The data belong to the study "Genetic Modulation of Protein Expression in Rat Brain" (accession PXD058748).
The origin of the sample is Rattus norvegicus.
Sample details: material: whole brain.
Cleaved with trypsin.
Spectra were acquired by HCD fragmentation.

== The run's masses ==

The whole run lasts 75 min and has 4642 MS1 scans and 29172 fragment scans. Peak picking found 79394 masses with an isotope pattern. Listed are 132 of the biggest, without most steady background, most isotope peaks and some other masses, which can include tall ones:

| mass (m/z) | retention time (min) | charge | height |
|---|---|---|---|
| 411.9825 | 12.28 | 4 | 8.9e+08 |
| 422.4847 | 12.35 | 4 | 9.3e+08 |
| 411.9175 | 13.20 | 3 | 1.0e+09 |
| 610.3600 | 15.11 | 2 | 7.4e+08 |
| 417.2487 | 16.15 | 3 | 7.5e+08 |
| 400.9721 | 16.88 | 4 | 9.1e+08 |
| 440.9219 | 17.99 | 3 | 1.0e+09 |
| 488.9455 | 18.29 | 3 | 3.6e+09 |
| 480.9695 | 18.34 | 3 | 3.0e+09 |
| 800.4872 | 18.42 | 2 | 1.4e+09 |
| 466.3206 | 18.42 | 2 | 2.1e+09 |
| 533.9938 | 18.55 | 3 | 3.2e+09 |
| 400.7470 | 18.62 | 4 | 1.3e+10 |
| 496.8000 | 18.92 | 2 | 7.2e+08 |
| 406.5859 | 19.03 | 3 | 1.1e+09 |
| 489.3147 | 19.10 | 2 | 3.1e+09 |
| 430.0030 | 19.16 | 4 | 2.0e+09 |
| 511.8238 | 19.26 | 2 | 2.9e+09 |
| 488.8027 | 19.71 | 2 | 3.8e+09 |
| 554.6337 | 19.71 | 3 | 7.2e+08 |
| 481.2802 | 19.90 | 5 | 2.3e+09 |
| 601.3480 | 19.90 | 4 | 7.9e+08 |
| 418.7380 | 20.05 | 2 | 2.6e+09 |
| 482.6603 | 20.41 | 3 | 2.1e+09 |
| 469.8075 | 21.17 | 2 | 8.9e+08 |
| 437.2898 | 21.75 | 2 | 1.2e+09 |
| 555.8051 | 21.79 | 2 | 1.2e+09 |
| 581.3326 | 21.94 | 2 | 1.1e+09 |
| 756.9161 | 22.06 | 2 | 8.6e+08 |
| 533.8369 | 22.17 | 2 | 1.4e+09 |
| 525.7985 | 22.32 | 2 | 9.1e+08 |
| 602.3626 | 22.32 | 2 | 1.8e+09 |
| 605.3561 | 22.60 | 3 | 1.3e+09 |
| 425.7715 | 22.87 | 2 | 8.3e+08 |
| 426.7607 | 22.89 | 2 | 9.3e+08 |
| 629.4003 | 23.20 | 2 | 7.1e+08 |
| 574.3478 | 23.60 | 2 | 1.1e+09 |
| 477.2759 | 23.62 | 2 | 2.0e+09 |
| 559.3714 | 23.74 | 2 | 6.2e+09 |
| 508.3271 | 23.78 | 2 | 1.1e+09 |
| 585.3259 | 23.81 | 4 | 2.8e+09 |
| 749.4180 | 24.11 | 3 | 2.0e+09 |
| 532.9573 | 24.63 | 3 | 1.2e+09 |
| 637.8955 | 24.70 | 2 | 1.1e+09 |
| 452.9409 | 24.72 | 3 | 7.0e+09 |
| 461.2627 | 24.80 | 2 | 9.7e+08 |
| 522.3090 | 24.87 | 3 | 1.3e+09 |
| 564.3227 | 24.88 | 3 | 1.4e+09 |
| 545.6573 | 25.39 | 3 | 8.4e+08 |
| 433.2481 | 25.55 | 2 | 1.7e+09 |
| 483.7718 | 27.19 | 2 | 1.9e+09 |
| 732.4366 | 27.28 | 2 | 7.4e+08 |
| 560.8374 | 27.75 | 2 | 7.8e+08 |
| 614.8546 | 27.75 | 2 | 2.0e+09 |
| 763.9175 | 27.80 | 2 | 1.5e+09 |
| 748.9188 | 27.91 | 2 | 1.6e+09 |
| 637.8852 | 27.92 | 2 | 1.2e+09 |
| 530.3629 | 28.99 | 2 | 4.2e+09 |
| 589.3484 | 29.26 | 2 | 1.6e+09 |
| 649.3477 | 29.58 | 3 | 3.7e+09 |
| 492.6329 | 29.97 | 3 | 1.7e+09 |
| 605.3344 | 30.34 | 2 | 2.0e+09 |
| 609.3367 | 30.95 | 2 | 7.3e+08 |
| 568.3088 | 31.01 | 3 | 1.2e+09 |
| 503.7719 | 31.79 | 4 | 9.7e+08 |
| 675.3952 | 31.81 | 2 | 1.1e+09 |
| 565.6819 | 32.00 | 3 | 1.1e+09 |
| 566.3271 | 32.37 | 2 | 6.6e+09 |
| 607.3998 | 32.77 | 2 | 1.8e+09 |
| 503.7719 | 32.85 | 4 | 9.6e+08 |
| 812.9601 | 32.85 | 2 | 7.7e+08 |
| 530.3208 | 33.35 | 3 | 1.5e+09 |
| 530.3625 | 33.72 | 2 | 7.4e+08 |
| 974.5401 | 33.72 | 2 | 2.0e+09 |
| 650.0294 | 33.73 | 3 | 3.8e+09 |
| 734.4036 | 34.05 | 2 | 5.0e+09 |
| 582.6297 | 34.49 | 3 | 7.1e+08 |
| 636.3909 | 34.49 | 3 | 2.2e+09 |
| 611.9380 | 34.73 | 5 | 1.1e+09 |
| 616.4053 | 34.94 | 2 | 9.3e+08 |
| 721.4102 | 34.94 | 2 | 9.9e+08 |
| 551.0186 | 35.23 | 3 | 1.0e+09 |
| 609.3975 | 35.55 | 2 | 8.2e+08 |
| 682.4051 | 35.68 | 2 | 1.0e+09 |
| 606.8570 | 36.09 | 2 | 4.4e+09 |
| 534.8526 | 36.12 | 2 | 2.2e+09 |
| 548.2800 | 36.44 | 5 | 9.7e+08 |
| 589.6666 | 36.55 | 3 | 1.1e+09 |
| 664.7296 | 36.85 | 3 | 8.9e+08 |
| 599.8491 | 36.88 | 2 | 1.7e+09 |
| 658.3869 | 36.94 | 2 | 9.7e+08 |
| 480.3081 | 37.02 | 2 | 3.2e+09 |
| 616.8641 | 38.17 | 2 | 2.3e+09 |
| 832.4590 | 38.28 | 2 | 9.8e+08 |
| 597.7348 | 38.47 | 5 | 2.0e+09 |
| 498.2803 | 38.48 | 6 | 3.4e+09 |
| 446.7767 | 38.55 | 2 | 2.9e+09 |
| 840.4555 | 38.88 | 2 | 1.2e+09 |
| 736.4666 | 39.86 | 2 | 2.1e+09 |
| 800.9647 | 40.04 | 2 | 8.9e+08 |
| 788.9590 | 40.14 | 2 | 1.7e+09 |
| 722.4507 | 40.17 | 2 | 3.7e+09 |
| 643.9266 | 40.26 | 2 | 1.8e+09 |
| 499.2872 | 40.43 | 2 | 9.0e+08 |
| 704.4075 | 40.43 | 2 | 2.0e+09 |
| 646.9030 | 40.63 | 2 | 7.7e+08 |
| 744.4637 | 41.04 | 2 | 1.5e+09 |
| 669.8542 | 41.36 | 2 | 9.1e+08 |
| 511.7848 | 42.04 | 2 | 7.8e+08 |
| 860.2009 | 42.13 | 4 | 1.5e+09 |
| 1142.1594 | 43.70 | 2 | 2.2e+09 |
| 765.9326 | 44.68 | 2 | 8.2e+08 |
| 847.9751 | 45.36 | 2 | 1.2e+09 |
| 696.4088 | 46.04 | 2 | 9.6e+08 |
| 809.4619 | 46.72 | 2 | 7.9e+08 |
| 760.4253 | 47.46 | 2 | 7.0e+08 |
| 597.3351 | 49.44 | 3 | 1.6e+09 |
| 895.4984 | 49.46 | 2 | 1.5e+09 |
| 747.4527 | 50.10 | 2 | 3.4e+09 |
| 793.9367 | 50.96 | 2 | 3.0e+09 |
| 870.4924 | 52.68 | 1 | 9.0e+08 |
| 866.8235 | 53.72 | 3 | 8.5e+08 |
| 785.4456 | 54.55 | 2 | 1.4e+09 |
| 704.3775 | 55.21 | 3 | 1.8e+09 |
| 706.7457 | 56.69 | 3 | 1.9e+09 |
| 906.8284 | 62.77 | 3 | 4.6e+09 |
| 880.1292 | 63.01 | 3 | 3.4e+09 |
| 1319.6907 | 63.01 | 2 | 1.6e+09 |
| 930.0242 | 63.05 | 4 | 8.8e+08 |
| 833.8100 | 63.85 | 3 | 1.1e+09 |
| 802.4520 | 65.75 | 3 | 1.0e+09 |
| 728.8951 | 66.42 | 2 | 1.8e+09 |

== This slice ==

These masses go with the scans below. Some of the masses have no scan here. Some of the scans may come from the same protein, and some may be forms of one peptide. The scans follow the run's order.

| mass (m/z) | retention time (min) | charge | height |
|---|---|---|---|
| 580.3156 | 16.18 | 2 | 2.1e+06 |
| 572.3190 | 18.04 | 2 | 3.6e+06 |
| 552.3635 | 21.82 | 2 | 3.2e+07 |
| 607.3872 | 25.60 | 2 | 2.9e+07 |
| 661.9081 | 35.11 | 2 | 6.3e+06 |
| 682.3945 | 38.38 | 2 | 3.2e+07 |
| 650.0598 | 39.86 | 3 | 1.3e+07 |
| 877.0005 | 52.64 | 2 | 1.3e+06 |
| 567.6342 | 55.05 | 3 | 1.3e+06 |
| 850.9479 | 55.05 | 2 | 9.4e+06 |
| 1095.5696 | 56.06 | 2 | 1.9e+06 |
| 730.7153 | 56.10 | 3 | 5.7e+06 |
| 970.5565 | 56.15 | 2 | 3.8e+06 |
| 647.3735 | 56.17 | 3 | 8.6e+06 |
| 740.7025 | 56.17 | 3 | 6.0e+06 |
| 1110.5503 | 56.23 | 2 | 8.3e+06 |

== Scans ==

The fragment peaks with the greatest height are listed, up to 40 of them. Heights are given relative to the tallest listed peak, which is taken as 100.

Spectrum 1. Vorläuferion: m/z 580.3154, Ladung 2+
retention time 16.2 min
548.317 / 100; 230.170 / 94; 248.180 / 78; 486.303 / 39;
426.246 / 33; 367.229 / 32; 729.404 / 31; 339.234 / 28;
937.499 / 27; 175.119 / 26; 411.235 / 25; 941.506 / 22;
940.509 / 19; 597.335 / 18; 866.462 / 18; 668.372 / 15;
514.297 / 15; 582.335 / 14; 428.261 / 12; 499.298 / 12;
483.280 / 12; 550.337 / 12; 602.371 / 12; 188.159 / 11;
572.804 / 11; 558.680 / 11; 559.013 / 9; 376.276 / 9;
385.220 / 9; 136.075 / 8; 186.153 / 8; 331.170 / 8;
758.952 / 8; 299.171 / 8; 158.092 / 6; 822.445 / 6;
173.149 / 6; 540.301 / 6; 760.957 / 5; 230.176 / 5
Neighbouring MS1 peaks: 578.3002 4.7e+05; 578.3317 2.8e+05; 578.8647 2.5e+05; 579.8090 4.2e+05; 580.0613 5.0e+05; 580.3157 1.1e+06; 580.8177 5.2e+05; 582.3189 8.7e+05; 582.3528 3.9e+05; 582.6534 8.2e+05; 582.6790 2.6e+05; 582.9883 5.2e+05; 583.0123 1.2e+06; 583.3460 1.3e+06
Fragment assignments:
175.119	y_1
428.261	y_4
499.298	y_5
367.229	b_1
514.297	b_2
158.092	y_1-NH3
411.235	y_4-NH3
582.335	y_6-CH4SO
729.404	y_7-CH4SO
597.335	b_3-CH4SO
668.372	b_4-CH4SO
822.445	b_6-CH4SO
339.234	a_1
486.303	a_2
548.317	precursor-CH4SO²⁺
230.170	cleaved tag
Proposed peptide: [TMT6plex]-HFM[Oxidation]APGVR [0.99]
Source protein: Acyl-coenzyme A thioesterase 1 (Acot1, O88267) (or a close relative)

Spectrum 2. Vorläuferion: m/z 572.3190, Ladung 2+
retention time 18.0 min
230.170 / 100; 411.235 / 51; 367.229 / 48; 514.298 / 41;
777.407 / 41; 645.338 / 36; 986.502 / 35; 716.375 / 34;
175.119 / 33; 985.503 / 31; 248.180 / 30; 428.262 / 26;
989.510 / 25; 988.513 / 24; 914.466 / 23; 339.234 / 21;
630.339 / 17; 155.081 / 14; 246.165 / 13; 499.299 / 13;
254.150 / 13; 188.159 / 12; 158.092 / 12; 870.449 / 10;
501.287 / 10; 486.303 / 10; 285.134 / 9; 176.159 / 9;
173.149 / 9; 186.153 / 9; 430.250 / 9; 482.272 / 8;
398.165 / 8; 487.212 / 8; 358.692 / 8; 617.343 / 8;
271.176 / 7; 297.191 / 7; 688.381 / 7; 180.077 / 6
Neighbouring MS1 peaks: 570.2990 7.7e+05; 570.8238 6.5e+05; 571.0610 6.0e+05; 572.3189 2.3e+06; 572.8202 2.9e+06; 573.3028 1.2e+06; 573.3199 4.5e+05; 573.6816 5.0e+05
Against scan 1, the neutral mass is about 15.99 Da lighter. Recurring here: that scan's b_1, b_2, y_1, y_4 and y_5.
Fragment assignments:
175.119	y_1
428.262	y_4
499.299	y_5
630.339	y_6
777.407	y_7
367.229	b_1
514.298	b_2
645.338	b_3
716.375	b_4
358.692	b_4²⁺
870.449	b_6
158.092	y_1-NH3
411.235	y_4-NH3
482.272	y_5-NH3
339.234	a_1
486.303	a_2
617.343	a_3
688.381	a_4
155.081	internal PG
254.150	internal PGV
230.170	cleaved tag
Proposed peptide: [TMT6plex]-HFMAPGVR [0.99]
Source protein: Acyl-coenzyme A thioesterase 1 (Acot1, O88267) (or a close relative)

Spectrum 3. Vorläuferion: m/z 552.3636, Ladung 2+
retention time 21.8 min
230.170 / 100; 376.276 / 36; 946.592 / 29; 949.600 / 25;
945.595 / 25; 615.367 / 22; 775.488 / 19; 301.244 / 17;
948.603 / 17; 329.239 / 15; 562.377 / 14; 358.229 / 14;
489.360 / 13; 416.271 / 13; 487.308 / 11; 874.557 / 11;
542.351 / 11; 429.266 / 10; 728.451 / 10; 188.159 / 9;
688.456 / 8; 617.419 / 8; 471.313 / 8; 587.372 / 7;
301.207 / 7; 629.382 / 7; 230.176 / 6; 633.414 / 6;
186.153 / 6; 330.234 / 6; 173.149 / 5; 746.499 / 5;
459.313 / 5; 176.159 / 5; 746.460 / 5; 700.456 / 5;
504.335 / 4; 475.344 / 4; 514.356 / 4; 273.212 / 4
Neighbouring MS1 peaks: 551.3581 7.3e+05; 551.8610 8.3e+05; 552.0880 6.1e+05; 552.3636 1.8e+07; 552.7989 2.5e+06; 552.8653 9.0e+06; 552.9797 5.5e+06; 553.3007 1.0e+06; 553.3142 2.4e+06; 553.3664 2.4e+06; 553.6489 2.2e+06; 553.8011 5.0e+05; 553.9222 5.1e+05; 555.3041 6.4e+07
Fragment assignments:
376.276	y_1
489.360	y_2
746.499	y_5
301.207	b_1
358.229	b_2
429.266	b_3
615.367	b_5
728.451	b_6
273.212	a_1
330.234	a_2
587.372	a_5
700.456	a_6
230.170	cleaved tag
Proposed peptide: [TMT6plex]-AGASVLK[TMT6plex] [0.60]; or [TMT6plex]-GALGSLK[TMT6plex] [0.25]; or [TMT6plex]-AGASVIK[TMT6plex] [0.10]
Source protein: SH3 domain-binding protein 1 (Sh3bp1, D3ZFJ3), if the peptide is right

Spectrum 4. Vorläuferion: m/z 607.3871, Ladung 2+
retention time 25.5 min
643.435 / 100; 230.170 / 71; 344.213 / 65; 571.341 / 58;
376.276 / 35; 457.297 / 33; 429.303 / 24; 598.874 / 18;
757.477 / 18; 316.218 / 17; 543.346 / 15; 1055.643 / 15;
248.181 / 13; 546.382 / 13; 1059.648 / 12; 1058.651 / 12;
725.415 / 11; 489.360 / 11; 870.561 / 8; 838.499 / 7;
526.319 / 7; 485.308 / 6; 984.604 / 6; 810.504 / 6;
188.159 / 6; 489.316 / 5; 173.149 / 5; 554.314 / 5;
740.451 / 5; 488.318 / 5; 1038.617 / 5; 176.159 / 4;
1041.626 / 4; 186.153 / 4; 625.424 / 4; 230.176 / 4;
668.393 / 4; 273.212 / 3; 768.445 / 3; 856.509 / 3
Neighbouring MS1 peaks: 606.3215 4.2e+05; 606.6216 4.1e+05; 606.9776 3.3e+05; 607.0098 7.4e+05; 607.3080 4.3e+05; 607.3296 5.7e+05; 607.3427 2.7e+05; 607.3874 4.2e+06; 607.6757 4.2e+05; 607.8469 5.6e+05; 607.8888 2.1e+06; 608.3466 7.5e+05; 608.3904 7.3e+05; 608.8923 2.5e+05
Fragment assignments:
376.276	y_1
489.360	y_2
546.382	y_3
643.435	y_4
757.477	y_5
870.561	y_6
344.213	b_1
457.297	b_2
571.341	b_3
668.393	b_4
725.415	b_5
838.499	b_6
625.424	y_4-H2O
740.451	y_5-NH3
554.314	b_3-NH3
316.218	a_1
429.303	a_2
543.346	a_3
810.504	a_6
598.874	precursor-NH3²⁺
230.170	cleaved tag
Proposed peptide: [TMT6plex]-NLNPGLK[TMT6plex] [0.99]
Source protein: Phosphoinositide phospholipase C (Plcl2, F1M324)

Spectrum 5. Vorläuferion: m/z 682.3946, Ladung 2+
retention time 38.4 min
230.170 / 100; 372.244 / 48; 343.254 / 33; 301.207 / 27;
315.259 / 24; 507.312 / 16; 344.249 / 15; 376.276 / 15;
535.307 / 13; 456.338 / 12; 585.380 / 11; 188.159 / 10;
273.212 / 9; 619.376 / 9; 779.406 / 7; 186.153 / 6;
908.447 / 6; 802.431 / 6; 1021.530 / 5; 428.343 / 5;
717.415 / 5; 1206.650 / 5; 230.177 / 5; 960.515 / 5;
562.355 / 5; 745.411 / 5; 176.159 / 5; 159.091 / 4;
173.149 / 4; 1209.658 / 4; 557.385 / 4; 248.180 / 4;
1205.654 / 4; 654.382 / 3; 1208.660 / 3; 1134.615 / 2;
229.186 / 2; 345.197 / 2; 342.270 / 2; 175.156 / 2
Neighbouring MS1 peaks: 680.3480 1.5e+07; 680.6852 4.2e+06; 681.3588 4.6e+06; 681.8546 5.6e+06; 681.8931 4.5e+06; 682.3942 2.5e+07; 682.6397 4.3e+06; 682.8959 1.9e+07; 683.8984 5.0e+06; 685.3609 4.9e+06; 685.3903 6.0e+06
Fragment assignments:
376.276	y_1
562.355	y_2
619.376	y_3
779.406	y_4
908.447	y_5
1021.530	y_6
343.254	b_1
456.338	b_2
585.380	b_3
745.411	b_4
802.431	b_5
315.259	a_1
428.343	a_2
557.385	a_3
717.415	a_4
159.091	immonium W
230.170	cleaved tag
Proposed peptide: [TMT6plex]-LIEC[Carbamidomethyl]GWK[TMT6plex] [0.99]
Source protein: Transcription and mRNA export factor ENY2 (Eny2, A6HRB2)

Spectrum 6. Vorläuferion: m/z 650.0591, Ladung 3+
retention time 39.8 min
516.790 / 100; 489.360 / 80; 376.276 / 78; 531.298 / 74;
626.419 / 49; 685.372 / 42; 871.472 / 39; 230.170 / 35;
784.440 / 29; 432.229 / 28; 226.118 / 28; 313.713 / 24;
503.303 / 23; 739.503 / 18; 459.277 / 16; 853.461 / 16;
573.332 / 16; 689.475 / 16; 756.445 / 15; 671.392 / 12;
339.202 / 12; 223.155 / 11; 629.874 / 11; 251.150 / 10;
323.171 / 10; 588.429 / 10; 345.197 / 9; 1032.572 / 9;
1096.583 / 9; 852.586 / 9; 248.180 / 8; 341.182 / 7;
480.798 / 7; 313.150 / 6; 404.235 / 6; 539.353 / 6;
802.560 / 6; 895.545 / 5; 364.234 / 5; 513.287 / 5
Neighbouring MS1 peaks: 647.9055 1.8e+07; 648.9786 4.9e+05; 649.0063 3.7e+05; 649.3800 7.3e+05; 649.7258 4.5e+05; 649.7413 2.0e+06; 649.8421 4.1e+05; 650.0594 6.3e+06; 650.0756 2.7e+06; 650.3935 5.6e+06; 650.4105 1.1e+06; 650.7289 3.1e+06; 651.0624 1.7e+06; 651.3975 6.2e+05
Fragment assignments:
376.276	y_1
489.360	y_2
626.419	y_3
313.713	y_3²⁺
739.503	y_4
852.586	y_5
539.353	y_7²⁺
345.197	b_1
432.229	b_2
531.298	b_3
685.372	b_5
784.440	b_6
871.472	b_7
1096.583	b_9
513.287	b_3-H2O
853.461	b_7-H2O
404.235	a_2
503.303	a_3
756.445	a_6
223.155	internal LH-CO
226.118	internal PQ
251.150	internal LH
313.150	internal SPQ
339.202	internal PQL
341.182	internal SVPG
364.234	internal LLH
230.170	cleaved tag
Proposed peptide: [TMT6plex]-DSVPGVSPQLLHIK[TMT6plex] [0.99]
Source protein: Phosphoinositide phospholipase C (Plcl2, F1M324)

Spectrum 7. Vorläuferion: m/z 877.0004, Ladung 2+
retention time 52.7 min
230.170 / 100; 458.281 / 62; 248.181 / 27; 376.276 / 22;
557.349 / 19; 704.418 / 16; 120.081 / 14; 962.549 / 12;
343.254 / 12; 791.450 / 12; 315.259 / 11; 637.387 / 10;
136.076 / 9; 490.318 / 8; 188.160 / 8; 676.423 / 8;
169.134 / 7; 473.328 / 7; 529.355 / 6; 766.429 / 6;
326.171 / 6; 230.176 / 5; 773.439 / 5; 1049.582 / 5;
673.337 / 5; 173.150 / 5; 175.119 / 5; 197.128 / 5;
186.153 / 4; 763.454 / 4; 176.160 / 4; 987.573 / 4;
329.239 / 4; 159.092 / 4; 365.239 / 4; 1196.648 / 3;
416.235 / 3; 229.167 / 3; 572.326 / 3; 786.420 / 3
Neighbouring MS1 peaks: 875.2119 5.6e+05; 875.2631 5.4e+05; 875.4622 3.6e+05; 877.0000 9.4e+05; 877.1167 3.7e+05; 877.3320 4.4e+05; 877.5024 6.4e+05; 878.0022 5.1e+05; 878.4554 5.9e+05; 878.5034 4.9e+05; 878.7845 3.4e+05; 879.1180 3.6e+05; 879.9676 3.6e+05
Fragment assignments:
376.276	y_1
490.318	y_2
637.387	y_3
766.429	y_4
962.549	y_6
1049.582	y_7
1196.648	y_8
343.254	b_1
458.281	b_2
557.349	b_3
704.418	b_4
791.450	b_5
987.573	b_7
773.439	b_5-H2O
315.259	a_1
529.355	a_3
676.423	a_4
763.454	a_5
169.134	internal PV-CO
197.128	internal PV
326.171	internal PVE
120.081	immonium F
230.170	cleaved tag
Proposed peptide: [TMT6plex]-IDVFSPVEFNK[TMT6plex] [0.99]
Source protein: Vacuolar protein sorting-associated protein 51 homolog (Vps51, A6HZC7)

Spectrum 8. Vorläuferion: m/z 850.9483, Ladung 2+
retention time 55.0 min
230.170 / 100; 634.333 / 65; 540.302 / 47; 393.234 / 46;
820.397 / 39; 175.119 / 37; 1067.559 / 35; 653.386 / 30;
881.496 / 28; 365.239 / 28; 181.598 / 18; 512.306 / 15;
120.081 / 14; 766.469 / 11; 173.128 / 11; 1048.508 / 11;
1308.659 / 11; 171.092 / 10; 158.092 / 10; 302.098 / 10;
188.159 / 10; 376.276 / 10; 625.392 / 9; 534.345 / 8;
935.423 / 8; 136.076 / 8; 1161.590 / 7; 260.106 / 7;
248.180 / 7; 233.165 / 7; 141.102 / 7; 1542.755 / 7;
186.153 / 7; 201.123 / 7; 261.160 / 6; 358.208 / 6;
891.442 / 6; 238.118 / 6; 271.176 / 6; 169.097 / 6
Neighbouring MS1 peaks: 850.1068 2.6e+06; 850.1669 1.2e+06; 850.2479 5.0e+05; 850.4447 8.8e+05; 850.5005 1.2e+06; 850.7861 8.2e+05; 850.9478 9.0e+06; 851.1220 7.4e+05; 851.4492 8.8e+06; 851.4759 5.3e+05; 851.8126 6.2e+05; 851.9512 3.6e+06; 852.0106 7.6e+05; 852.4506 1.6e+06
Fragment assignments:
175.119	y_1
634.333	y_5
820.397	y_7
935.423	y_8
1048.508	y_9
1161.590	y_10
1308.659	y_11
393.234	b_1
540.302	b_2
653.386	b_3
766.469	b_4
881.496	b_5
1067.559	b_7
158.092	y_1-NH3
271.176	y_2-NH3
358.208	y_3-NH3
365.239	a_1
512.306	a_2
625.392	a_3
173.128	internal SL-CO
201.123	internal SL
233.165	internal FL-CO
260.106	internal MQ
261.160	internal FL
302.098	internal DAD
120.081	immonium F
136.076	immonium Y
230.170	cleaved tag
Proposed peptide: [TMT6plex]-YFLLDADMQSLR [0.99]
Source protein: Phosphoinositide phospholipase C (Plcl2, F1M324)

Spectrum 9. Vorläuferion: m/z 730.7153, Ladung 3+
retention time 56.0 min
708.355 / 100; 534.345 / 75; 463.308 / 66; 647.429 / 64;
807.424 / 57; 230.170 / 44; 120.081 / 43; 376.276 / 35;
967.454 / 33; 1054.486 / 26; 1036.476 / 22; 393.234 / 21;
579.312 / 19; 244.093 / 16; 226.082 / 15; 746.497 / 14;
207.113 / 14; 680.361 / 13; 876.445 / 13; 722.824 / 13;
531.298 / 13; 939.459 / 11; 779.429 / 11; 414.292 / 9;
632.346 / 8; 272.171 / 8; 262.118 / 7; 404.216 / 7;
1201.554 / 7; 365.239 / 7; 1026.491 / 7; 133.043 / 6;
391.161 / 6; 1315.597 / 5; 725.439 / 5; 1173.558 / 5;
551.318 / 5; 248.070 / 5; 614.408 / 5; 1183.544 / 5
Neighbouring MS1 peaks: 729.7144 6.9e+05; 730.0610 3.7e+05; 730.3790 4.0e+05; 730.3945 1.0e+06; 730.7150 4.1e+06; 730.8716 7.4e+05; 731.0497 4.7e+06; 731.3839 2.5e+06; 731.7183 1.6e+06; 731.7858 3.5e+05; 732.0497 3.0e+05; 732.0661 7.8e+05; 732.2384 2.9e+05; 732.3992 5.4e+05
Fragment assignments:
376.276	y_1
463.308	y_2
534.345	y_3
647.429	y_4
746.497	y_5
393.234	b_1
579.312	b_2
708.355	b_3
807.424	b_4
967.454	b_5
1054.486	b_6
1201.554	b_7
1315.597	b_8
1036.476	b_6-H2O
1183.544	b_7-H2O
365.239	a_1
551.318	a_2
680.361	a_3
779.429	a_4
939.459	a_5
1026.491	a_6
1173.558	a_7
226.082	internal NE-H2O
244.093	internal NE
248.070	internal C[Carbamidomethyl]S
262.118	internal FN
391.161	internal FNE
120.081	immonium F
133.043	immonium C(cam)
230.170	cleaved tag
Proposed peptide: [TMT6plex]-YWEVC[Carbamidomethyl]SFNEVLASK[TMT6plex] [0.99]
Source protein: Phosphoinositide phospholipase C (Plcl2, F1M324)

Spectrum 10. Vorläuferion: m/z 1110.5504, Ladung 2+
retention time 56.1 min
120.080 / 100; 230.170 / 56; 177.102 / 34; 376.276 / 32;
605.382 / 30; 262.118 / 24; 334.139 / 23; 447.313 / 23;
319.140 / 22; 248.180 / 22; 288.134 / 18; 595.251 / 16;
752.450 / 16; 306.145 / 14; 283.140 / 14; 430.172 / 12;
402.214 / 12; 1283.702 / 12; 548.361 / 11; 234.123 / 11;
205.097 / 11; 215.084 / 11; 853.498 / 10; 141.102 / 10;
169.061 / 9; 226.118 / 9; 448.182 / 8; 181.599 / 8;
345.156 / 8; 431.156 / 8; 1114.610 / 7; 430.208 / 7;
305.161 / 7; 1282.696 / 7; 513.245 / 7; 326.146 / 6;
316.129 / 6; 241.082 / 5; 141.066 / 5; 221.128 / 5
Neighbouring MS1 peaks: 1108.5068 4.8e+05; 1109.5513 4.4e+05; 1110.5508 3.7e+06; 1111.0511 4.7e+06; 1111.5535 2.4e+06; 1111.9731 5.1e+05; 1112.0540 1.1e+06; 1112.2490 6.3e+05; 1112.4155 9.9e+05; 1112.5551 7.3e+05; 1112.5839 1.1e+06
Fragment assignments:
376.276	y_1
447.313	y_2
548.361	y_3
605.382	y_4
752.450	y_5
853.498	y_6
1114.610	y_9
1282.696	y_11
334.139	b_3
448.182	b_4
595.251	b_5
169.061	b_2-H2O
316.129	b_3-H2O
430.172	b_4-H2O
431.156	b_4-NH3
306.145	a_3
177.102	internal GF-CO
205.097	internal GF
226.118	internal GAP
234.123	internal FN-CO
262.118	internal FN
283.140	internal PAGG
319.140	internal GFN
430.208	internal PAGGF
120.080	immonium F
230.170	cleaved tag
Proposed peptide: [Acetyl]-SGFNFGGTGAPAGGFTFGTAK[TMT6plex] [0.99]
Source protein: Nuclear pore glycoprotein p62 (Nup62, P17955)

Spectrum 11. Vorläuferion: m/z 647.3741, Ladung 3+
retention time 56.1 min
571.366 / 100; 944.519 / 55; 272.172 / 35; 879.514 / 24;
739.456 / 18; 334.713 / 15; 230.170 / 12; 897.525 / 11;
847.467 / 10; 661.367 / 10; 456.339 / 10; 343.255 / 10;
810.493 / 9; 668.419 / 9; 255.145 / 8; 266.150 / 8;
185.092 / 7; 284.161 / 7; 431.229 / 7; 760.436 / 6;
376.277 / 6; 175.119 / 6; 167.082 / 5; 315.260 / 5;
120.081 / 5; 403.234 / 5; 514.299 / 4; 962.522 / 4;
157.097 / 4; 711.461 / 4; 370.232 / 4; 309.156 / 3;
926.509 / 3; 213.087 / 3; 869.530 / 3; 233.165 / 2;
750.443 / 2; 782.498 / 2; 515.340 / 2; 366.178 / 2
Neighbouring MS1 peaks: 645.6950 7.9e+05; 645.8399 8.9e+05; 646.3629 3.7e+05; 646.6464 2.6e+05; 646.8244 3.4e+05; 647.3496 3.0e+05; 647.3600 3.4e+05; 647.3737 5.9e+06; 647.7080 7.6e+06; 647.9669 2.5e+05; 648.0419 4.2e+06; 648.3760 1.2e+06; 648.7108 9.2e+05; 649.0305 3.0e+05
Fragment assignments:
175.119	y_1
272.172	y_2
514.299	y_4
661.367	y_5
760.436	y_6
847.467	y_7
944.519	y_8
343.255	b_1
456.339	b_2
571.366	b_3
668.419	b_4
739.456	b_5
810.493	b_6
897.525	b_7
255.145	y_2-NH3
926.509	y_8-H2O
879.514	b_7-H2O
315.260	a_1
711.461	a_5
782.498	a_6
869.530	a_7
157.097	internal PS-CO
167.082	internal PS-H2O
185.092	internal PS
213.087	internal DP
266.150	internal SVP-H2O
284.161	internal SVP
431.229	internal PSVF
120.081	immonium F
230.170	cleaved tag
Proposed peptide: [TMT6plex]-ILDPAASVPSVFIEPR [0.99]
Source protein: KIAA1549 homolog (Kiaa1549, D3Z9D0)

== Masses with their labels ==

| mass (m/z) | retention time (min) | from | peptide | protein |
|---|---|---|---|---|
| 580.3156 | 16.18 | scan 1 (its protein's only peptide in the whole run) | [TMT6plex]-HFM[Oxidation]APGVR | Acot1 (or a close relative) (rests on one peptide) |
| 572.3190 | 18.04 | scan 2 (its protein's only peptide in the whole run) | [TMT6plex]-HFMAPGVR | Acot1 (or a close relative) (rests on one peptide) |
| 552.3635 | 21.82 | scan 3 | [TMT6plex]-AGASVLK[TMT6plex] (uncertain) | Sh3bp1, if the peptide is right |
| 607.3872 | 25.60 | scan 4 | [TMT6plex]-NLNPGLK[TMT6plex] | Plcl2 |
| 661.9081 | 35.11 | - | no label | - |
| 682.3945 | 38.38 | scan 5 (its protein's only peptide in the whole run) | [TMT6plex]-LIEC[Carbamidomethyl]GWK[TMT6plex] | Eny2 (rests on one peptide) |
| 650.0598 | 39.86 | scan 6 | [TMT6plex]-DSVPGVSPQLLHIK[TMT6plex] | Plcl2 |
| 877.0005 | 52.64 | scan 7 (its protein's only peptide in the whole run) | [TMT6plex]-IDVFSPVEFNK[TMT6plex] | Vps51 (rests on one peptide) |
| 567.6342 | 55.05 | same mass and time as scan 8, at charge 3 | [TMT6plex]-YFLLDADMQSLR | Plcl2 |
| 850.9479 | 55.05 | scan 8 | [TMT6plex]-YFLLDADMQSLR | Plcl2 |
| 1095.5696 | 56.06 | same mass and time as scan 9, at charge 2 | [TMT6plex]-YWEVC[Carbamidomethyl]SFNEVLASK[TMT6plex] | Plcl2 |
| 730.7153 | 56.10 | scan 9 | [TMT6plex]-YWEVC[Carbamidomethyl]SFNEVLASK[TMT6plex] | Plcl2 |
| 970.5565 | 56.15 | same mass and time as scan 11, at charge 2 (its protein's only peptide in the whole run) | [TMT6plex]-ILDPAASVPSVFIEPR | KIAA1549 homolog (D3Z9D0) (rests on one peptide) |
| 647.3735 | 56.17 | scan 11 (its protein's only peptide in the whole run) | [TMT6plex]-ILDPAASVPSVFIEPR | KIAA1549 homolog (D3Z9D0) (rests on one peptide) |
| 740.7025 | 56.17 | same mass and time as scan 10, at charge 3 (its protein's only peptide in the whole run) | [Acetyl]-SGFNFGGTGAPAGGFTFGTAK[TMT6plex] | Nup62 (rests on one peptide) |
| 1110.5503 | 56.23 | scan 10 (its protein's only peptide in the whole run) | [Acetyl]-SGFNFGGTGAPAGGFTFGTAK[TMT6plex] | Nup62 (rests on one peptide) |

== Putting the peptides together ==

- Scans 4, 6, 8 and 9: 4 peptides of Phosphoinositide phospholipase C (Plcl2, F1M324). These scans cover residues 163-174, 299-305, 643-656 and 747-760 of its 1128 residues.